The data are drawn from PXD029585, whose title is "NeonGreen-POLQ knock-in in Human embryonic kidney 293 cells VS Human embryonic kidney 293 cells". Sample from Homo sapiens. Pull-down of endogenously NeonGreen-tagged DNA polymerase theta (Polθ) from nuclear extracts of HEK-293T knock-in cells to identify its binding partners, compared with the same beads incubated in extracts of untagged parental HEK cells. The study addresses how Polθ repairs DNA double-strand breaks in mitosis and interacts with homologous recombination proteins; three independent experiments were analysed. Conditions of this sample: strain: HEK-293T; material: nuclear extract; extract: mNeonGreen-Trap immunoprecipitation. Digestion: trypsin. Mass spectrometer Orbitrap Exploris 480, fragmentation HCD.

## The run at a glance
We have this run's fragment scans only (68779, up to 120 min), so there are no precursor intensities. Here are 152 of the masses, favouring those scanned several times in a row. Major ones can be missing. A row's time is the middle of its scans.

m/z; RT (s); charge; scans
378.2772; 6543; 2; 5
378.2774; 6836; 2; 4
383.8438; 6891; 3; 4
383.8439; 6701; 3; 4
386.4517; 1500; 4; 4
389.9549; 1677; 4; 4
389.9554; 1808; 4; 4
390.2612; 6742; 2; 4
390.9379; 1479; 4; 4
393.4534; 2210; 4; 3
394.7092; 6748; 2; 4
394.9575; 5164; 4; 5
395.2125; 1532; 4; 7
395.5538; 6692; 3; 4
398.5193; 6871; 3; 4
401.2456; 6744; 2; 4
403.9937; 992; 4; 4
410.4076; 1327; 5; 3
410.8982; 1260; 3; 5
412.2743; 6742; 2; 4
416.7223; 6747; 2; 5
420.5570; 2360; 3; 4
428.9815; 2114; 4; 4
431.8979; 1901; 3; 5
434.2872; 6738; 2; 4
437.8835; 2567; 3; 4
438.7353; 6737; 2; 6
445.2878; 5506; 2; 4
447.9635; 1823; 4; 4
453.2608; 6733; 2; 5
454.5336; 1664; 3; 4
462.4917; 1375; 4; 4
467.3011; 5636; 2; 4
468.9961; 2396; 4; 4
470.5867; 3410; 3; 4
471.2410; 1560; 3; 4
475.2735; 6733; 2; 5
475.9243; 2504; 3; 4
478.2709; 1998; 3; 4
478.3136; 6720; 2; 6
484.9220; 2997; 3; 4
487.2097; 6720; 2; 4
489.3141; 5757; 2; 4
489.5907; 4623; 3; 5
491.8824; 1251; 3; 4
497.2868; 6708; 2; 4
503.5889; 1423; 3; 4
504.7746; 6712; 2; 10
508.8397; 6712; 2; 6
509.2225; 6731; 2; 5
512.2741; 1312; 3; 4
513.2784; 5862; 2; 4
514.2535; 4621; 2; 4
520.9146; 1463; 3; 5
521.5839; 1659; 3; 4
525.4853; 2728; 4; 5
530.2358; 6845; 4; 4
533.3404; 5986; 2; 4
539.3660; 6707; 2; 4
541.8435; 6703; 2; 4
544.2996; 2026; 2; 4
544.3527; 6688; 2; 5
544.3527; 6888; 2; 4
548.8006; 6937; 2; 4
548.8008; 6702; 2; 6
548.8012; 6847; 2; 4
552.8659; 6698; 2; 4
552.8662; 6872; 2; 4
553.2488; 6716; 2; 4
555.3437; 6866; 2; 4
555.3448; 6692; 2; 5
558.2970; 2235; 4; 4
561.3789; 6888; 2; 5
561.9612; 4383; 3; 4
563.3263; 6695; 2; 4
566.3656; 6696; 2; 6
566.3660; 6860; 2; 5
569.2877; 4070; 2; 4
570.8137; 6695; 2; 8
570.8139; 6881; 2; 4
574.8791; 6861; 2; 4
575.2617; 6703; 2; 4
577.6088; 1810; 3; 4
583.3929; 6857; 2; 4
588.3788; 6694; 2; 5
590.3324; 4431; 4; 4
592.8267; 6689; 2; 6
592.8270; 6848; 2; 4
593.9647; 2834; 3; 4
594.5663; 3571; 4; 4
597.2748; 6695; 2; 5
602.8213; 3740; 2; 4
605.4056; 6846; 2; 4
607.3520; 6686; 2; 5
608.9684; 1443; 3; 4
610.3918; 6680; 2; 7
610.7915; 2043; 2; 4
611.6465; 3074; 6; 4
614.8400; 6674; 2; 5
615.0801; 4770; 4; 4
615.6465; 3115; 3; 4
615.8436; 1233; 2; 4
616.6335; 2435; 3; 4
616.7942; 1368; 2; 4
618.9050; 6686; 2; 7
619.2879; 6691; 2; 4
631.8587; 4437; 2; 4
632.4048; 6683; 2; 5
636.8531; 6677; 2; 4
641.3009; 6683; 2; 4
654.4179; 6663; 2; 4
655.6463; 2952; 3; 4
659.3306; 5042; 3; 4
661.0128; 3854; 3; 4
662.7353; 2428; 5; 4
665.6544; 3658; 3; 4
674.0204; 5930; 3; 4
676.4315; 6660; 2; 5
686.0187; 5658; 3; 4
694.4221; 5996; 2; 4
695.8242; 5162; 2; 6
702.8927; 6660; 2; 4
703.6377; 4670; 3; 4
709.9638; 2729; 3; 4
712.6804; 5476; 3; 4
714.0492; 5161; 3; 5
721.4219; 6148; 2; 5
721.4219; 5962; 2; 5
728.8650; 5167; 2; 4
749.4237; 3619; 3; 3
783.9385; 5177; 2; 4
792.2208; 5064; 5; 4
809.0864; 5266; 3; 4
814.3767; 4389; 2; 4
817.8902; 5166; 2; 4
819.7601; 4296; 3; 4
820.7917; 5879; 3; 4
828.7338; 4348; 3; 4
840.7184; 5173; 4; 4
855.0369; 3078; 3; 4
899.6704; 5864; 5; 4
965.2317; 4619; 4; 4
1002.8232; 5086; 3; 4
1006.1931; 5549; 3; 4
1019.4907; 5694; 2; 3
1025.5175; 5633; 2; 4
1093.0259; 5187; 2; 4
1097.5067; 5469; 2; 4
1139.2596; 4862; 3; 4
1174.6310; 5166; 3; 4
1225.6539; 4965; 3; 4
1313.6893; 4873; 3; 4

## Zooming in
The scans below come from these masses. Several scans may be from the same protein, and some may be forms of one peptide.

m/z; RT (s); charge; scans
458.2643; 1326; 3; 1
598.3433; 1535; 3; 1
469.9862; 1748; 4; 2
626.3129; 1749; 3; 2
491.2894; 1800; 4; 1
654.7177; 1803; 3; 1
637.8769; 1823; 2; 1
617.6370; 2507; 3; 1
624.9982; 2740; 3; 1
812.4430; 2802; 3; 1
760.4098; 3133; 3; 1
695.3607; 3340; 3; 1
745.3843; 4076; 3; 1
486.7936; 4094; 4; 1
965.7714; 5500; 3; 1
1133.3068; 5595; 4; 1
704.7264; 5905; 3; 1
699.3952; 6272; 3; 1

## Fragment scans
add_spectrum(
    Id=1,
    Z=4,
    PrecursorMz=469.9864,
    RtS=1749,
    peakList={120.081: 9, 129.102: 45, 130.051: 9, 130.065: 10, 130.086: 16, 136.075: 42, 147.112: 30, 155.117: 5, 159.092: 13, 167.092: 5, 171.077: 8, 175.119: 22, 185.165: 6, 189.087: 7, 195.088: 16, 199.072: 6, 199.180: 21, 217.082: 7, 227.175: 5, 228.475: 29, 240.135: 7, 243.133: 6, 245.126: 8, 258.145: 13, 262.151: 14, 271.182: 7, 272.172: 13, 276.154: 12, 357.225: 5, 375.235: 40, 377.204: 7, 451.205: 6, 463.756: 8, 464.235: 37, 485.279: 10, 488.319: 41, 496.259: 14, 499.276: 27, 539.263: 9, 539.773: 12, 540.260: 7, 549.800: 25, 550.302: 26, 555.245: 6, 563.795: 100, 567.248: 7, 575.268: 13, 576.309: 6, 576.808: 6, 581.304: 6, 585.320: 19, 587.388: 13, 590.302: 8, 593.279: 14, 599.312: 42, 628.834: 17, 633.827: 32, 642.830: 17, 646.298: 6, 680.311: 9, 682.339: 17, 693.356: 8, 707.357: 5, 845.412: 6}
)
Peak annotations:
ion	m/z
b9 2+	563.80
y1-H2O	129.10
b10 2+	599.31
y4	464.24
b11-H2O 2+	633.83
y1	147.11
b8 2+	499.28
b11 2+	642.83
y1-NH3	130.09
y5	593.28
y2-H2O	258.15
y5-H2O	575.27
y2	276.15
y6	680.31
b10-H2O 2+	590.30
b7 2+	463.76
y3	377.20
b2	243.13
b12 2+	707.36
Putative IDs:
1) LERELREAEASESTEK [firm, 99%]
Protein: Nucleolar complex protein 3 homolog (NOC3L, Q8WTT2)

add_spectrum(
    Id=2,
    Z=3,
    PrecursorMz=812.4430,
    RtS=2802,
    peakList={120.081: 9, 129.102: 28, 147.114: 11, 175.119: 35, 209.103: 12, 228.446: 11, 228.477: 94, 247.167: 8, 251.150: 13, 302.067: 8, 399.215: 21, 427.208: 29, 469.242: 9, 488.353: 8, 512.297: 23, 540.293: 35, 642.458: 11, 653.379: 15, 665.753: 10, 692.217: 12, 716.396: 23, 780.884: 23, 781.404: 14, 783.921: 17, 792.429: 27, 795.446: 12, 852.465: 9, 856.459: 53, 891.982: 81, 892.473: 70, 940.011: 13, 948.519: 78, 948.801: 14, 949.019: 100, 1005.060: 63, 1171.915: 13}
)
Peak annotations:
ion	m/z
y19 2+ 13C	949.02
y18 2+	891.98
y19 2+	948.52
y20 2+	1005.06
y17 2+	856.46
y1	175.12
b5	540.29
b4	427.21
y15 2+	792.43
a5	512.30
a4	399.22
y15-NH3 2+	783.92
b6	653.38
y19-NH3 2+	940.01
HL internal	251.15
AH internal	209.10
b9	852.47
imm F	120.08
Putative IDs:
1) FAAHLIAGAPSEGSGALKPELSRR [good, 90%]
Protein: Nucleolar complex protein 3 homolog (NOC3L, Q8WTT2)

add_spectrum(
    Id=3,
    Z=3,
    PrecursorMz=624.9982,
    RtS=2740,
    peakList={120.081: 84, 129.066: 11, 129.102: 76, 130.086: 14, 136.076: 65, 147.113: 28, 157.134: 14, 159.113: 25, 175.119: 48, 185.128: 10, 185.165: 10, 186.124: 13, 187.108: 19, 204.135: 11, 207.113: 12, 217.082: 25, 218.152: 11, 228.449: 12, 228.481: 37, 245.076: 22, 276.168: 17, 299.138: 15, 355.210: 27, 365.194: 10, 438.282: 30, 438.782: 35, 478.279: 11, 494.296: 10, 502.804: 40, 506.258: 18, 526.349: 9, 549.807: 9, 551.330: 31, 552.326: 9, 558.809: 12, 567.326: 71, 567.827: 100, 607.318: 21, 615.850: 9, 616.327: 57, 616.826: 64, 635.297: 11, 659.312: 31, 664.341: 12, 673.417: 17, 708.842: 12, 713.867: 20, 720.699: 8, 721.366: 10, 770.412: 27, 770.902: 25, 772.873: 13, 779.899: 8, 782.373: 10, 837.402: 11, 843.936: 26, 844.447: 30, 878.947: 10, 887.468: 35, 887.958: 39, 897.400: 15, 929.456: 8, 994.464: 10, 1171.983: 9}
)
Peak annotations:
ion	m/z
imm F	120.08
y1-H2O	129.10
y16 2+	887.47
y5	551.33
y1	147.11
y3	355.21
y14 2+	770.41
y15 2+	843.94
a2	159.11
y13 2+	713.87
b2	187.11
y5 2+	276.17
y1-NH3	130.09
y8-NH3	837.40
y2	218.15
y16-NH3 2+	878.95
Putative IDs:
1) VSFLTRDLSSSEPVHAK [firm, 99%]
Protein: Nucleolar complex protein 3 homolog (NOC3L, Q8WTT2)

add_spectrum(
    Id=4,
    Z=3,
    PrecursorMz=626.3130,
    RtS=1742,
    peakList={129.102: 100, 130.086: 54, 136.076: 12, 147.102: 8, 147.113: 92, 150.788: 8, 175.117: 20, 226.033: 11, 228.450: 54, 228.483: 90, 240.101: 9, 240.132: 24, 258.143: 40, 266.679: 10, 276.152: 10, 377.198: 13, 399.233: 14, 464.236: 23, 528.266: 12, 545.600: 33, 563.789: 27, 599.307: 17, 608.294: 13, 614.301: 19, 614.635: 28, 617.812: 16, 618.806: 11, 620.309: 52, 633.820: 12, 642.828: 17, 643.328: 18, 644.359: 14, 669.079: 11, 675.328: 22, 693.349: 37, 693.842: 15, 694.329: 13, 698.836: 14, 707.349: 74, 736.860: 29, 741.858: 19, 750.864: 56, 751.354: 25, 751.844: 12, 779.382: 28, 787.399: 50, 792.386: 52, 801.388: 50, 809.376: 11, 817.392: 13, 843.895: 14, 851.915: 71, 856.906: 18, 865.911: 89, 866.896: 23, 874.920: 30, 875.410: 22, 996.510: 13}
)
The same neutral mass as scan 1, in a different charge state and at about the same time. Recurring here: scan 1's b9 2+, b10 2+, b11 2+, b12 2+, y1, y2, y3 and y4.
Peak annotations:
ion	m/z
y1-H2O	129.10
y1	147.11
b15 2+	865.91
b12 2+	707.35
b13 2+	750.86
y1-NH3	130.09
prec-H2O 3+	620.31
b14-H2O 2+	792.39
b14 2+	801.39
y2-H2O	258.14
y14 3+	545.60
b9 2+	563.79
y7	751.35
y4	464.24
y12 2+	675.33
b13-H2O 2+	741.86
b11 2+ 13C	643.33
b15-H2O 2+	856.91
b10 2+	599.31
b11 2+	642.83
b3	399.23
b12-NH3 2+	698.84
y3	377.20
b11-H2O 2+	633.82
y14-NH3 2+	809.38
y2	276.15
Putative IDs:
1) LERELREAEASESTEK [firm, 99%]
Protein: Nucleolar complex protein 3 homolog (NOC3L, Q8WTT2)

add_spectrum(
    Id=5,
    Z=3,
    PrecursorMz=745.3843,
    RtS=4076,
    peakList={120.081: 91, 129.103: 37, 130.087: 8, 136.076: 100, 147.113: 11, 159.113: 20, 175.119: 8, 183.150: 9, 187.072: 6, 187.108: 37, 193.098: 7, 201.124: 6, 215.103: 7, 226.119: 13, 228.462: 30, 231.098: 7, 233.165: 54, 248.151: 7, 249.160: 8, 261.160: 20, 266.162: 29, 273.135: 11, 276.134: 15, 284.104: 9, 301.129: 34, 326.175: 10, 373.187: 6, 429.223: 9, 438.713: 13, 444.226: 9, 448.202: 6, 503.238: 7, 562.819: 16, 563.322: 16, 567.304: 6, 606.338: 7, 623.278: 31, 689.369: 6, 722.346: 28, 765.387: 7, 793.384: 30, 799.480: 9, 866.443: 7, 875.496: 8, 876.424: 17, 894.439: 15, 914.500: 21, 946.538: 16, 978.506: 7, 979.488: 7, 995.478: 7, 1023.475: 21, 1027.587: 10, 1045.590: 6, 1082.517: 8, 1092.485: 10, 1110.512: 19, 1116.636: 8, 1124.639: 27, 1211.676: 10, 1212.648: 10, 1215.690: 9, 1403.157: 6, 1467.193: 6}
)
Peak annotations:
ion	m/z
imm Y	136.08
imm F	120.08
y1-H2O	129.10
b5	623.28
b7	793.38
b6	722.35
y9	1124.64
y7	914.50
b9	1023.48
b10	1110.51
b8-H2O	876.42
y9 2+ 13C	563.32
y9 2+	562.82
b8	894.44
b8-H2O 2+	438.71
y1	147.11
y8	1027.59
b10-H2O	1092.49
y10	1211.68
y6	799.48
a10	1082.52
y1-NH3	130.09
a9	995.48
TE internal	231.10
a8	866.44
a7	765.39
b9-H2O 2+	503.24
y10 2+	606.34
Putative IDs:
1) RYSSEVATESPLDFTKYLK [firm, 99%]
Protein: Nucleolar complex protein 3 homolog (NOC3L, Q8WTT2)

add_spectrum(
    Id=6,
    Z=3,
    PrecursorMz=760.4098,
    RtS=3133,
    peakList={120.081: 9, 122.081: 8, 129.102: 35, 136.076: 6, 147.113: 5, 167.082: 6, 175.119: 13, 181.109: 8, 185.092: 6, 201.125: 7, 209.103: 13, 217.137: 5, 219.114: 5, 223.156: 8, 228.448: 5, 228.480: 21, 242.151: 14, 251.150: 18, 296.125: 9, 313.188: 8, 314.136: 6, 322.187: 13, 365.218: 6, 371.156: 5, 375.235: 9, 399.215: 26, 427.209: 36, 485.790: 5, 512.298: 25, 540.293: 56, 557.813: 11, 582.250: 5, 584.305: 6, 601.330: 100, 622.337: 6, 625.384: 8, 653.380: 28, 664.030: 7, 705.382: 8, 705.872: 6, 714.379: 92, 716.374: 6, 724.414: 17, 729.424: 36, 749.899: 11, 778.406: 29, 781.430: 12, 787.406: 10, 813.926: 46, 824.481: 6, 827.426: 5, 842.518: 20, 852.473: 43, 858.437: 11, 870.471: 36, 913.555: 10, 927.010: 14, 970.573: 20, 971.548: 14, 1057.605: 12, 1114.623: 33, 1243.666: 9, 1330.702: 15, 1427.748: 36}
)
Compared with scan 2, the neutral mass is about 156.10 Da lighter. Shared peaks include scan 2's b4, b5, b6, b9 and y1. Moved by the same mass, divided by the ion's charge: scan 2's y15 2+ to 714.38 (y14 2+ here), y17 2+ to 778.41 (y16 2+ here), y18 2+ to 813.93 (y17 2+ here), y19 2+ to 870.47 (y18 2+ here), y20 2+ to 927.01 (y19 2+ here).
Peak annotations:
ion	m/z
y5	601.33
y14 2+	714.38
b5	540.29
y17 2+	813.93
b9	852.47
y6	729.42
b4	427.21
y18 2+	870.47
y14	1427.75
y11	1114.62
y16 2+	778.41
b6	653.38
a4	399.22
a5	512.30
y9	970.57
y7	842.52
HL internal	251.15
b7	724.41
y13	1330.70
IAG internal	242.15
y19 2+	927.01
y1	175.12
AH internal	209.10
AHL internal	322.19
b8	781.43
y10	1057.61
y11 2+	557.81
y15 2+	749.90
y8	913.56
y12	1243.67
imm F	120.08
y3	375.24
PSE-H2O internal	296.13
y14-H2O 2+	705.38
AH-CO internal	181.11
IAGA internal	313.19
HL-CO internal	223.16
a6	625.38
y20 3+	664.03
LS internal	201.13
y6 2+	365.22
y12 2+	622.34
a9	824.48
PS internal	185.09
y14-NH3 2+	705.87
PSE internal	314.14
y5-NH3	584.31
PS-H2O internal	167.08
y9 2+	485.79
b2	219.11
PSEG internal	371.16
Putative IDs:
1) FAAHLIAGAPSEGSGALKPELSR [firm, 99%]
Protein: Nucleolar complex protein 3 homolog (NOC3L, Q8WTT2)

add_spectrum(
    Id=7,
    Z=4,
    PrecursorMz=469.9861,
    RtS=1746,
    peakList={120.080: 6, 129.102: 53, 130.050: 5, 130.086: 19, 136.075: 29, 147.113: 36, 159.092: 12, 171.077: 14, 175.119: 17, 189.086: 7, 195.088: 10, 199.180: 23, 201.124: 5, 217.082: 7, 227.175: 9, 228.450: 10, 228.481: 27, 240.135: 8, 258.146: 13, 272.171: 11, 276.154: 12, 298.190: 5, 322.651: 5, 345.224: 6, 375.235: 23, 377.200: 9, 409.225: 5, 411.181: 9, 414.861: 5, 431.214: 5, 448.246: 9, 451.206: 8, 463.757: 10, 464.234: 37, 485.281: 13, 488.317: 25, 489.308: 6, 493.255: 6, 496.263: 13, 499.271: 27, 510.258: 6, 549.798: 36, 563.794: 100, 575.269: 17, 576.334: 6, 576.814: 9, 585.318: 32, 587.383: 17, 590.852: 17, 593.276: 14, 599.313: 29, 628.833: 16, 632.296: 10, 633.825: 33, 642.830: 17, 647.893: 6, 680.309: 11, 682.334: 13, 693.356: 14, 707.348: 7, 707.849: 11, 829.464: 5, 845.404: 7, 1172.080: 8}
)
Same precursor as scan 1 and at about the same time. Recurring here: scan 1's b11 2+, b12 2+, y1, y2, y3, y4, y5 and y6.
Peak annotations:
ion	m/z
b9 2+	563.79
y1-H2O	129.10
y4	464.23
y1	147.11
b11-H2O 2+	633.83
b10 2+	599.31
b8 2+	499.27
y1-NH3	130.09
b11 2+	642.83
y5-H2O	575.27
y5	593.28
y2-H2O	258.15
y2	276.15
b12 2+ 13C	707.85
y6	680.31
b7 2+	463.76
y3	377.20
b12 2+	707.35
b4-H2O	510.26
Putative IDs:
1) LERELREAEASESTEK [firm, 99%]
Protein: Nucleolar complex protein 3 homolog (NOC3L, Q8WTT2)

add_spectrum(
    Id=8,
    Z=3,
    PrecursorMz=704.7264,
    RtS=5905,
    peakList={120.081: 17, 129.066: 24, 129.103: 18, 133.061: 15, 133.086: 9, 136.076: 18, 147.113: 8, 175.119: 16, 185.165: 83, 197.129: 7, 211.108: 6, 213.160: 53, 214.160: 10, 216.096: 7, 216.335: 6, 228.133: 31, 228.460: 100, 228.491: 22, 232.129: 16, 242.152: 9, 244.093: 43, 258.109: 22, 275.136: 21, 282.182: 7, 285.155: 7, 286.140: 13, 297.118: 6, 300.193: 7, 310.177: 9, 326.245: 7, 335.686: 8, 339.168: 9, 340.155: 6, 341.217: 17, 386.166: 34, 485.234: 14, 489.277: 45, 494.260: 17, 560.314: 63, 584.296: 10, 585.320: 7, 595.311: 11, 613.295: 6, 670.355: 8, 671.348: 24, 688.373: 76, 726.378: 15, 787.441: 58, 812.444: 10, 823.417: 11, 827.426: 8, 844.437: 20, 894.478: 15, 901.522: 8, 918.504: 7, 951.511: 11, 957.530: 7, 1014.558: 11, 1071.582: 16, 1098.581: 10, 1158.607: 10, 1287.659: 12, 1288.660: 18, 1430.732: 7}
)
Peak annotations:
ion	m/z
a2	185.17
b2	213.16
y14 2+	844.44
y1-H2O	129.10
imm Y	136.08
imm F	120.08
y4	494.26
TPS internal	286.14
y5	595.31
y7	823.42
y8	951.51
y9	1098.58
y2	310.18
y1	147.11
IVS internal	300.19
IVS-H2O internal	282.18
b3	326.25
Putative IDs:
1) LVIVSLM[Oxidation]ELFKDITPSYK [firm, 99%]
Protein: Nucleolar complex protein 3 homolog (NOC3L, Q8WTT2)

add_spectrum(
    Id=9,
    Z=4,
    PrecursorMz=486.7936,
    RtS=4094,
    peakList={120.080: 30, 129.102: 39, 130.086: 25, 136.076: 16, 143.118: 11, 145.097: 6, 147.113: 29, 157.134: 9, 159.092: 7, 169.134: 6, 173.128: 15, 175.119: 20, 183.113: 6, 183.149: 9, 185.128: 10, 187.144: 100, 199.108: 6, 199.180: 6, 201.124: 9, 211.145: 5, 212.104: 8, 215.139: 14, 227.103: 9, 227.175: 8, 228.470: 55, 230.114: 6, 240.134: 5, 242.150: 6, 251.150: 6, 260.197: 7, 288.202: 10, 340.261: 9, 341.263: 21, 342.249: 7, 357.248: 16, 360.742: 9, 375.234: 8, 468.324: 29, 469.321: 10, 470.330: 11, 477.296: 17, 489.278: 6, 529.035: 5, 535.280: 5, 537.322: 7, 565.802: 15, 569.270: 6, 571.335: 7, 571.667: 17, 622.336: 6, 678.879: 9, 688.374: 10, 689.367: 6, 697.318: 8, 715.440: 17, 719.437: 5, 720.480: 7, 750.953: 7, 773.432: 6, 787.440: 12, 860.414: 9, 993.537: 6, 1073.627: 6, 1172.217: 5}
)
Peak annotations:
ion	m/z
a2	187.14
y1-H2O	129.10
y1	147.11
y1-NH3	130.09
y12 3+	477.30
y12 2+	715.44
y3	357.25
b2	215.14
y4	470.33
y6 2+	360.74
y6	720.48
y13 2+	750.95
y2	260.20
Putative IDs:
1) TLQTAPEKELIHLLPIK [firm, 99%]
Protein: Nucleolar complex protein 3 homolog (NOC3L, Q8WTT2)

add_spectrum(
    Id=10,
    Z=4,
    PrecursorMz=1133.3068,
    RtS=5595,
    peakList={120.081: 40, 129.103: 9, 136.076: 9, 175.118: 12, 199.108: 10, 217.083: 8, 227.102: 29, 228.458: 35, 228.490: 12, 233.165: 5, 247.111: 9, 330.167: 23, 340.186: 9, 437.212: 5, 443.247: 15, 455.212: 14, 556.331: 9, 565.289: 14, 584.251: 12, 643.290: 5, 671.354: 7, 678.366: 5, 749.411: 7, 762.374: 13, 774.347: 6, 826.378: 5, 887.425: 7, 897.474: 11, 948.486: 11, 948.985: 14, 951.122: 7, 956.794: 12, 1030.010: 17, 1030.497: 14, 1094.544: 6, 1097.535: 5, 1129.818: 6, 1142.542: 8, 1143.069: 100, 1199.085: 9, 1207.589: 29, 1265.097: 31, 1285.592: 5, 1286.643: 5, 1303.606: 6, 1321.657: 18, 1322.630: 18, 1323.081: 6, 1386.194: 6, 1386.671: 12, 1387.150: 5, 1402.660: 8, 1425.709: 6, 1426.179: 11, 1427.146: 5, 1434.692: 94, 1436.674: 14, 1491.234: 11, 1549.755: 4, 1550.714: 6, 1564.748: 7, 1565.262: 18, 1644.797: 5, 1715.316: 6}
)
Peak annotations:
ion	m/z
y19 2+	1143.07
y24 2+	1434.69
imm F	120.08
y21 2+	1265.10
PE internal	227.10
y20 2+	1207.59
b3	330.17
y26 2+ 13C	1565.26
y22 2+	1321.66
y17 2+	1030.01
b4	443.25
y16 2+ 13C	948.99
PELD internal	455.21
y19 3+	762.37
y1	175.12
y24 3+	956.79
y16 2+	948.49
y25 2+	1491.23
y24-NH3 2+	1426.18
PE-CO internal	199.11
imm Y	136.08
LPE internal	340.19
y20-NH3 2+	1199.09
b5	556.33
b2	217.08
b11-NH3	1142.54
b14	1402.66
b6	671.35
b8	887.43
y26 2+	1564.75
y18 2+	1094.54
b13	1303.61
y24-H2O 2+	1425.71
b13-H2O	1285.59
b16-H2O	1644.80
b15	1549.76
Putative IDs:
1) TDLLLDSESQGSGVFLPELDEPEYCNAQNTALWELHALRR [good, 90%]
Protein: Nucleolar complex protein 3 homolog (NOC3L, Q8WTT2)

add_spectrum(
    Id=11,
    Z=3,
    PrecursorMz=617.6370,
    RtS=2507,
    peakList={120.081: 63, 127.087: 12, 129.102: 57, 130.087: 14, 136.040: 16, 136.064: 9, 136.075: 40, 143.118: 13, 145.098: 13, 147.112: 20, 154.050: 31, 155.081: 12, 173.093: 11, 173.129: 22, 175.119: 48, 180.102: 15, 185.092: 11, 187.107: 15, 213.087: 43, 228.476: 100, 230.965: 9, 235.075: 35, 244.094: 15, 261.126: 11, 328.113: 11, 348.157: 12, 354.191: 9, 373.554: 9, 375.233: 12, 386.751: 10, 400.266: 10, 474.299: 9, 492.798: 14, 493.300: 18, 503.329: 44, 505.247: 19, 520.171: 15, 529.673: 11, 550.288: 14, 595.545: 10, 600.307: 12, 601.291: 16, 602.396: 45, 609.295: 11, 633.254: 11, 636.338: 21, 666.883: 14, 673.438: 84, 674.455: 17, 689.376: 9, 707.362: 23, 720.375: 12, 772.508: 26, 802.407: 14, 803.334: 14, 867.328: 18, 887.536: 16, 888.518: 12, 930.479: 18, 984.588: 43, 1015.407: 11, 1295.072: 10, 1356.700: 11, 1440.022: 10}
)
Peak annotations:
ion	m/z
y6	673.44
y1-H2O	129.10
y5	602.40
y4	503.33
y9	984.59
b2	235.08
y7	772.51
y1	147.11
b7	867.33
y8	887.54
M[Oxidation]EQD internal	520.17
y1-NH3	130.09
y9 2+	492.80
b3	348.16
b9-CH4SO	1015.41
y12	1356.70
DPD internal	328.11
y7 2+	386.75
Putative IDs:
1) SM[Oxidation]LM[Oxidation]EQDPDVAVTVRK [firm, 99%]
Protein: Nucleolar complex protein 3 homolog (NOC3L, Q8WTT2)

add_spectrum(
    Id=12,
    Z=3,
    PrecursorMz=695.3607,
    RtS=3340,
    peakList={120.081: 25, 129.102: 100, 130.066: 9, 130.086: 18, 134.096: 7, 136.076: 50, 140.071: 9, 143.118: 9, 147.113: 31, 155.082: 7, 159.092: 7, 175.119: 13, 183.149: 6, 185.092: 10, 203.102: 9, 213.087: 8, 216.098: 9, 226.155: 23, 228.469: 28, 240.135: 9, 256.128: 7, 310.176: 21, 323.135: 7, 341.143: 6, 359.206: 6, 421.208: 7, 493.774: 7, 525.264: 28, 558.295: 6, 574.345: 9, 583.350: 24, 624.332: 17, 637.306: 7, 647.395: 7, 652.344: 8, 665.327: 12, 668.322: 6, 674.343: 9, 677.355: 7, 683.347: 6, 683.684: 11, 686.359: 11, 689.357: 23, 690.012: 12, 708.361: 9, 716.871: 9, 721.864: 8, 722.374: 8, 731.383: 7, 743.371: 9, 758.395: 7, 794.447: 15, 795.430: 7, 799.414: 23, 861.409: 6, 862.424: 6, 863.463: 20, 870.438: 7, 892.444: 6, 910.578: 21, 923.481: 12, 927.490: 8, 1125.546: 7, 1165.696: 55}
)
Peak annotations:
ion	m/z
y1-H2O	129.10
imm Y	136.08
y1	147.11
y4	525.26
imm F	120.08
prec-H2O 3+	689.36
y13 2+	799.41
y2	310.18
y14 2+	863.46
y1-NH3	130.09
y5	624.33
y7	794.45
y8	923.48
b11-H2O 2+	665.33
a2	203.10
y15 2+	927.49
b2-H2O	213.09
y16 3+	652.34
b12-H2O 2+	721.86
b10-NH3 2+	637.31
y3-NH3	421.21
b3-H2O	341.14
Putative IDs:
1) ETQKLREFEEGLVSQYK [firm, 99%]
Protein: Nucleolar complex protein 3 homolog (NOC3L, Q8WTT2)

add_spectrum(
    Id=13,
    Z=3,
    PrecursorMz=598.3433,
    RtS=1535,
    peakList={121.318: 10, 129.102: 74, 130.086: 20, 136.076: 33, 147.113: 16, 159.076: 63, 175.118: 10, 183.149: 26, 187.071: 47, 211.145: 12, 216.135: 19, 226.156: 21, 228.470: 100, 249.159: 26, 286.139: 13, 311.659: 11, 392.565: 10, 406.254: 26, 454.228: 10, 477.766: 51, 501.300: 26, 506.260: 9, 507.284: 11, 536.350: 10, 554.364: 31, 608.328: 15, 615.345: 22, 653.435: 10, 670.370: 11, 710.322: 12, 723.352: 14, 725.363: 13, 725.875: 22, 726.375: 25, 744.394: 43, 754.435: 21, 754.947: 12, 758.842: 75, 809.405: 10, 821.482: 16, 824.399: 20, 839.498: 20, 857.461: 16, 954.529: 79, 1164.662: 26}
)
Peak annotations:
ion	m/z
y8	954.53
y1-H2O	129.10
a2	159.08
y8 2+	477.77
b2	187.07
y6	744.39
y4	501.30
PI-CO internal	183.15
y10	1164.66
y6-H2O	726.38
y5	615.35
KP internal	226.16
y13 2+	754.44
y1-NH3	130.09
b8	839.50
SK internal	216.14
b8-H2O	821.48
y7	857.46
y1	147.11
b3	286.14
PI internal	211.15
PLEN internal	454.23
Putative IDs:
1) DAVSKKPIPLENPKEK [firm, 99%]
Protein: Nucleolar complex protein 3 homolog (NOC3L, Q8WTT2)

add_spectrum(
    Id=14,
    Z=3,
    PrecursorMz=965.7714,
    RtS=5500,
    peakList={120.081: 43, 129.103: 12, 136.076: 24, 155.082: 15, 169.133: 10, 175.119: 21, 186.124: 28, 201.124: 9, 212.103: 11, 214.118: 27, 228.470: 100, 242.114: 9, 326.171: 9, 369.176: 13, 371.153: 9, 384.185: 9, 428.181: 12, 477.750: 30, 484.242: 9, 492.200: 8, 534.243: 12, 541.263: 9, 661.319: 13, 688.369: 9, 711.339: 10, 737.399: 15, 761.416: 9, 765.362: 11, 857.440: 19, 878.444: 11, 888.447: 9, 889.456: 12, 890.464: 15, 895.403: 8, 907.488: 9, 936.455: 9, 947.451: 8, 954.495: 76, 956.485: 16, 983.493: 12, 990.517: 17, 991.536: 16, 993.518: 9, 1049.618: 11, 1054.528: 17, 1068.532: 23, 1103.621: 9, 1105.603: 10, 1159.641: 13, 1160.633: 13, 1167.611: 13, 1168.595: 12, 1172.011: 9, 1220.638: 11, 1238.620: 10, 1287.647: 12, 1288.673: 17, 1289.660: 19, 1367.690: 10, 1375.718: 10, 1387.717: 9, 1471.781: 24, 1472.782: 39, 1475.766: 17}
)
Peak annotations:
ion	m/z
y9	954.50
imm F	120.08
y9 2+	477.75
y4-H2O 2+	214.12
imm Y	136.08
y10	1068.53
y8	857.44
y6	661.32
y1-H2O	129.10
b5-H2O	484.24
b3-H2O	242.11
PVE internal	326.17
Putative IDs:
1) SATELFEAYSMAEM[Oxidation]TFNPPVESSNPK isolated at M+2 [speculative, 35%]
2) SATELFEAYSM[Oxidation]AEMTFNPPVESSNPK isolated at M+2 [speculative, 25%]
Same sequence; the site is what is uncertain.
Protein: Nucleolar complex protein 3 homolog (NOC3L, Q8WTT2), if the peptide is right

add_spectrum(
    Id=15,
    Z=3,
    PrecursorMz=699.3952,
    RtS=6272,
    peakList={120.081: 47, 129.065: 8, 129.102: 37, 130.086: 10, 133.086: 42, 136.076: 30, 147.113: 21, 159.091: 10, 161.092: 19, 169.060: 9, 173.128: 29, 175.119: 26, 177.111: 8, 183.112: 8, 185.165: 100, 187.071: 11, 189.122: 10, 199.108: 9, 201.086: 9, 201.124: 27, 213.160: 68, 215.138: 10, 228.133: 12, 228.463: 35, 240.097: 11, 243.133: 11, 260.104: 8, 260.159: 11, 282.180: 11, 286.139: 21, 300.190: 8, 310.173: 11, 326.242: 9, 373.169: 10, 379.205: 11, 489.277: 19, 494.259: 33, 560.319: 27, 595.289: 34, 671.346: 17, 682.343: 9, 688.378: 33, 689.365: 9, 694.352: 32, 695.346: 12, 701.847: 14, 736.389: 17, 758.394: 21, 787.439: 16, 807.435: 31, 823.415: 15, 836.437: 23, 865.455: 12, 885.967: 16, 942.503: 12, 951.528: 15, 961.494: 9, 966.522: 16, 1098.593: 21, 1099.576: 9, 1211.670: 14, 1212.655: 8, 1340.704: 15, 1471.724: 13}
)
Against scan 8, this peptide measures about 15.99 Da lighter. Shared peaks include that scan's b2, b3, y1, y2, y4, y7, y8 and y9. Moved by the same mass, divided by the ion's charge: scan 8's y14 2+ to 836.44.
Peak annotations:
ion	m/z
a2	185.17
b2	213.16
imm F	120.08
y1-H2O	129.10
y4	494.26
imm Y	136.08
SL-CO internal	173.13
SL internal	201.12
y14 2+	836.44
y1	147.11
y9	1098.59
TPS internal	286.14
y12 2+	736.39
b17-H2O 2+	966.52
y15 2+	885.97
y7	823.42
y11	1340.70
y8	951.53
y10	1211.67
y12	1471.72
y16 2+	942.50
EL internal	243.13
IVS-H2O internal	282.18
y2	310.17
y1-NH3	130.09
IT internal	215.14
b3	326.24
y3 2+	199.11
SL-H2O internal	183.11
IVS internal	300.19
Putative IDs:
1) LVIVSLMELFKDITPSYK [firm, 99%]
Protein: Nucleolar complex protein 3 homolog (NOC3L, Q8WTT2)

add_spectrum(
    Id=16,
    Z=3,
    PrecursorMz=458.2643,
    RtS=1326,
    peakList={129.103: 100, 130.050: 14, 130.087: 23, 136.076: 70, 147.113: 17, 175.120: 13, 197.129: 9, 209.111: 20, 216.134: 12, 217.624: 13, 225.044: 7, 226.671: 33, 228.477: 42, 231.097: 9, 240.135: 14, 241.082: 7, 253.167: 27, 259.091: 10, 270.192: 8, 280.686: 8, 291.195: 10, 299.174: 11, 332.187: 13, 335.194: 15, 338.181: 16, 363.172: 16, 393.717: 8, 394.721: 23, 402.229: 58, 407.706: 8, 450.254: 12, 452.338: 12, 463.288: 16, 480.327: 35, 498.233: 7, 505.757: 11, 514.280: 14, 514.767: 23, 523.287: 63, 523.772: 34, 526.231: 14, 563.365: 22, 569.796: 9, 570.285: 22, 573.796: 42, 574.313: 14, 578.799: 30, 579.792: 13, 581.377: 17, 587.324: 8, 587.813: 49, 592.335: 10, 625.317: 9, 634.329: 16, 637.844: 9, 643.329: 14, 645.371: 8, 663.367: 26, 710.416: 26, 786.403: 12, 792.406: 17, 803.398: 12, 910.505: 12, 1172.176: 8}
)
Peak annotations:
ion	m/z
y1-H2O	129.10
b4	480.33
b2-NH3	253.17
b6	710.42
y6	663.37
y1-NH3	130.09
b5-H2O	563.37
b5	581.38
y7	792.41
y1	147.11
y4	463.29
y3	335.19
y5-H2O	574.31
b3-H2O 2+	175.12
y6 2+	332.19
b8	910.51
a4	452.34
b5 2+	291.20
y5	592.34
b2	270.19
Putative IDs:
1) IRPLTEAEKSTK [firm, 99%]
Protein: Nucleolar complex protein 3 homolog (NOC3L, Q8WTT2)

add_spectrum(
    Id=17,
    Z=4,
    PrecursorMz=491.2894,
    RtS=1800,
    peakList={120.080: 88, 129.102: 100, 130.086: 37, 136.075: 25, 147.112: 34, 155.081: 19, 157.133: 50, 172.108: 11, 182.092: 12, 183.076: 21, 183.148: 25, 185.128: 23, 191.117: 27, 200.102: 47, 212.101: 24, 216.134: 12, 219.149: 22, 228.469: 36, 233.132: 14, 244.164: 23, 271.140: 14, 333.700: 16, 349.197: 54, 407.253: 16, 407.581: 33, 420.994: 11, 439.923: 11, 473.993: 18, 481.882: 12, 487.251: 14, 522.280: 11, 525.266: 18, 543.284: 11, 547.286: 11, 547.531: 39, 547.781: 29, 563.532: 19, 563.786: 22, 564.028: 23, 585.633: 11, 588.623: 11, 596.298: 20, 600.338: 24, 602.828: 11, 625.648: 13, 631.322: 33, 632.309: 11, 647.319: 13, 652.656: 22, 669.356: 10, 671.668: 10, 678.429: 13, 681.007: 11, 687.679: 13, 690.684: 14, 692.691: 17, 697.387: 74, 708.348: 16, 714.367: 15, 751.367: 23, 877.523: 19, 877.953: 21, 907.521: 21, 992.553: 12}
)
Peak annotations:
ion	m/z
y1-H2O	129.10
y6	697.39
y6 2+	349.20
b2	200.10
y1-NH3	130.09
y1	147.11
y5	600.34
y2	244.16
y8	907.52
b2-NH3	183.08
b6-NH3	596.30
b5-NH3	525.27
y4	487.25
b2-H2O	182.09
a2	172.11
Putative IDs:
1) QAVKDAVSKKPIPLENPK [good, 90%]
Protein: Nucleolar complex protein 3 homolog (NOC3L, Q8WTT2)

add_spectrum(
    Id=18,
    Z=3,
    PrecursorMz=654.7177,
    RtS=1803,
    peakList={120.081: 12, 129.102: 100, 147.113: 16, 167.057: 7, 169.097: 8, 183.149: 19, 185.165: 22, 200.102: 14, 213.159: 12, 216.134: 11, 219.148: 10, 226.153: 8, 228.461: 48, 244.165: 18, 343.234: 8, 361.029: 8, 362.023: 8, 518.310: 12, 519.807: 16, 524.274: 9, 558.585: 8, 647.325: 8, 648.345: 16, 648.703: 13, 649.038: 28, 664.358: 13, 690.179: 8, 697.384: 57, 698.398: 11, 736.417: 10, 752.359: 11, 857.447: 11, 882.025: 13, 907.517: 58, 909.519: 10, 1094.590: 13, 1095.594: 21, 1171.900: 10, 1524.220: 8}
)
The same neutral mass as scan 17, at another charge and at about the same time. Recurring here: that scan's b2, y1, y2, y6 and y8.
Peak annotations:
ion	m/z
y1-H2O	129.10
y8	907.52
y6	697.38
prec-NH3 3+	649.04
y2	244.17
y1	147.11
b2	200.10
y16 2+	882.03
y9 2+	518.31
b9-H2O	909.52
b5-H2O	524.27
y2-H2O	226.15
Putative IDs:
1) QAVKDAVSKKPIPLENPK [good, 90%]
Protein: Nucleolar complex protein 3 homolog (NOC3L, Q8WTT2)

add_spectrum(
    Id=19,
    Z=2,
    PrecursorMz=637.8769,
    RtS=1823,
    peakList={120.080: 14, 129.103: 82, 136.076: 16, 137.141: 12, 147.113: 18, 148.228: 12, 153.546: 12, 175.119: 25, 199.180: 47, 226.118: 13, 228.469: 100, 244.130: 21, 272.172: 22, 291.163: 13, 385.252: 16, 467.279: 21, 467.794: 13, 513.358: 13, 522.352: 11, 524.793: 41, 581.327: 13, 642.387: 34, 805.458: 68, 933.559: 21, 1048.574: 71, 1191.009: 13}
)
Peak annotations:
ion	m/z
y8	1048.57
y6	805.46
a2	199.18
y8 2+	524.79
y5	642.39
y1	175.12
y2	272.17
DK internal	244.13
y7 2+	467.28
y7	933.56
imm Y	136.08
y3	385.25
y9 2+	581.33
y4	513.36
Putative IDs:
1) IIDKYEKIPR [firm, 99%]
Protein: Nucleolar complex protein 3 homolog (NOC3L, Q8WTT2)

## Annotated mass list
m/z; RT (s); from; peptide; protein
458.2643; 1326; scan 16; IRPLTEAEKSTK; NOC3L
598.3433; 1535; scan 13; DAVSKKPIPLENPKEK; NOC3L
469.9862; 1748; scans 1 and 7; LERELREAEASESTEK; NOC3L
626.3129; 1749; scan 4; LERELREAEASESTEK; NOC3L
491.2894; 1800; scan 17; QAVKDAVSKKPIPLENPK; NOC3L
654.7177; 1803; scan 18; QAVKDAVSKKPIPLENPK; NOC3L
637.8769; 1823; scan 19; IIDKYEKIPR; NOC3L
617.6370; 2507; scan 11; SM[Oxidation]LM[Oxidation]EQDPDVAVTVRK; NOC3L
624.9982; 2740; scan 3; VSFLTRDLSSSEPVHAK; NOC3L
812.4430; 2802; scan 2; FAAHLIAGAPSEGSGALKPELSRR; NOC3L
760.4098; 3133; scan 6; FAAHLIAGAPSEGSGALKPELSR; NOC3L
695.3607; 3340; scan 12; ETQKLREFEEGLVSQYK; NOC3L
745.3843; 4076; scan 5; RYSSEVATESPLDFTKYLK; NOC3L
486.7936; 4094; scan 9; TLQTAPEKELIHLLPIK; NOC3L
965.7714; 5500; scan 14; SATELFEAYSMAEM[Oxidation]TFNPPVESSNPK isolated at M+2 (only a guess); NOC3L, if the peptide is right
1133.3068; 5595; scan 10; TDLLLDSESQGSGVFLPELDEPEYCNAQNTALWELHALRR; NOC3L
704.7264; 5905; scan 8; LVIVSLM[Oxidation]ELFKDITPSYK; NOC3L
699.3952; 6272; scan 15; LVIVSLMELFKDITPSYK; NOC3L

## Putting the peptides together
- Scans 1, 2, 3, 4, 5, 6, 7, 8, 9, 10, 11, 12, 13, 15, 16, 17, 18 and 19: 14 peptides of Nucleolar complex protein 3 homolog (NOC3L, Q8WTT2). These scans cover residues 51-70, 107-123, 130-156, 241-286, 290-306, 471-486, 659-698, 707-730 and 778-796 of its 800 residues. Scan 14 may belong here too.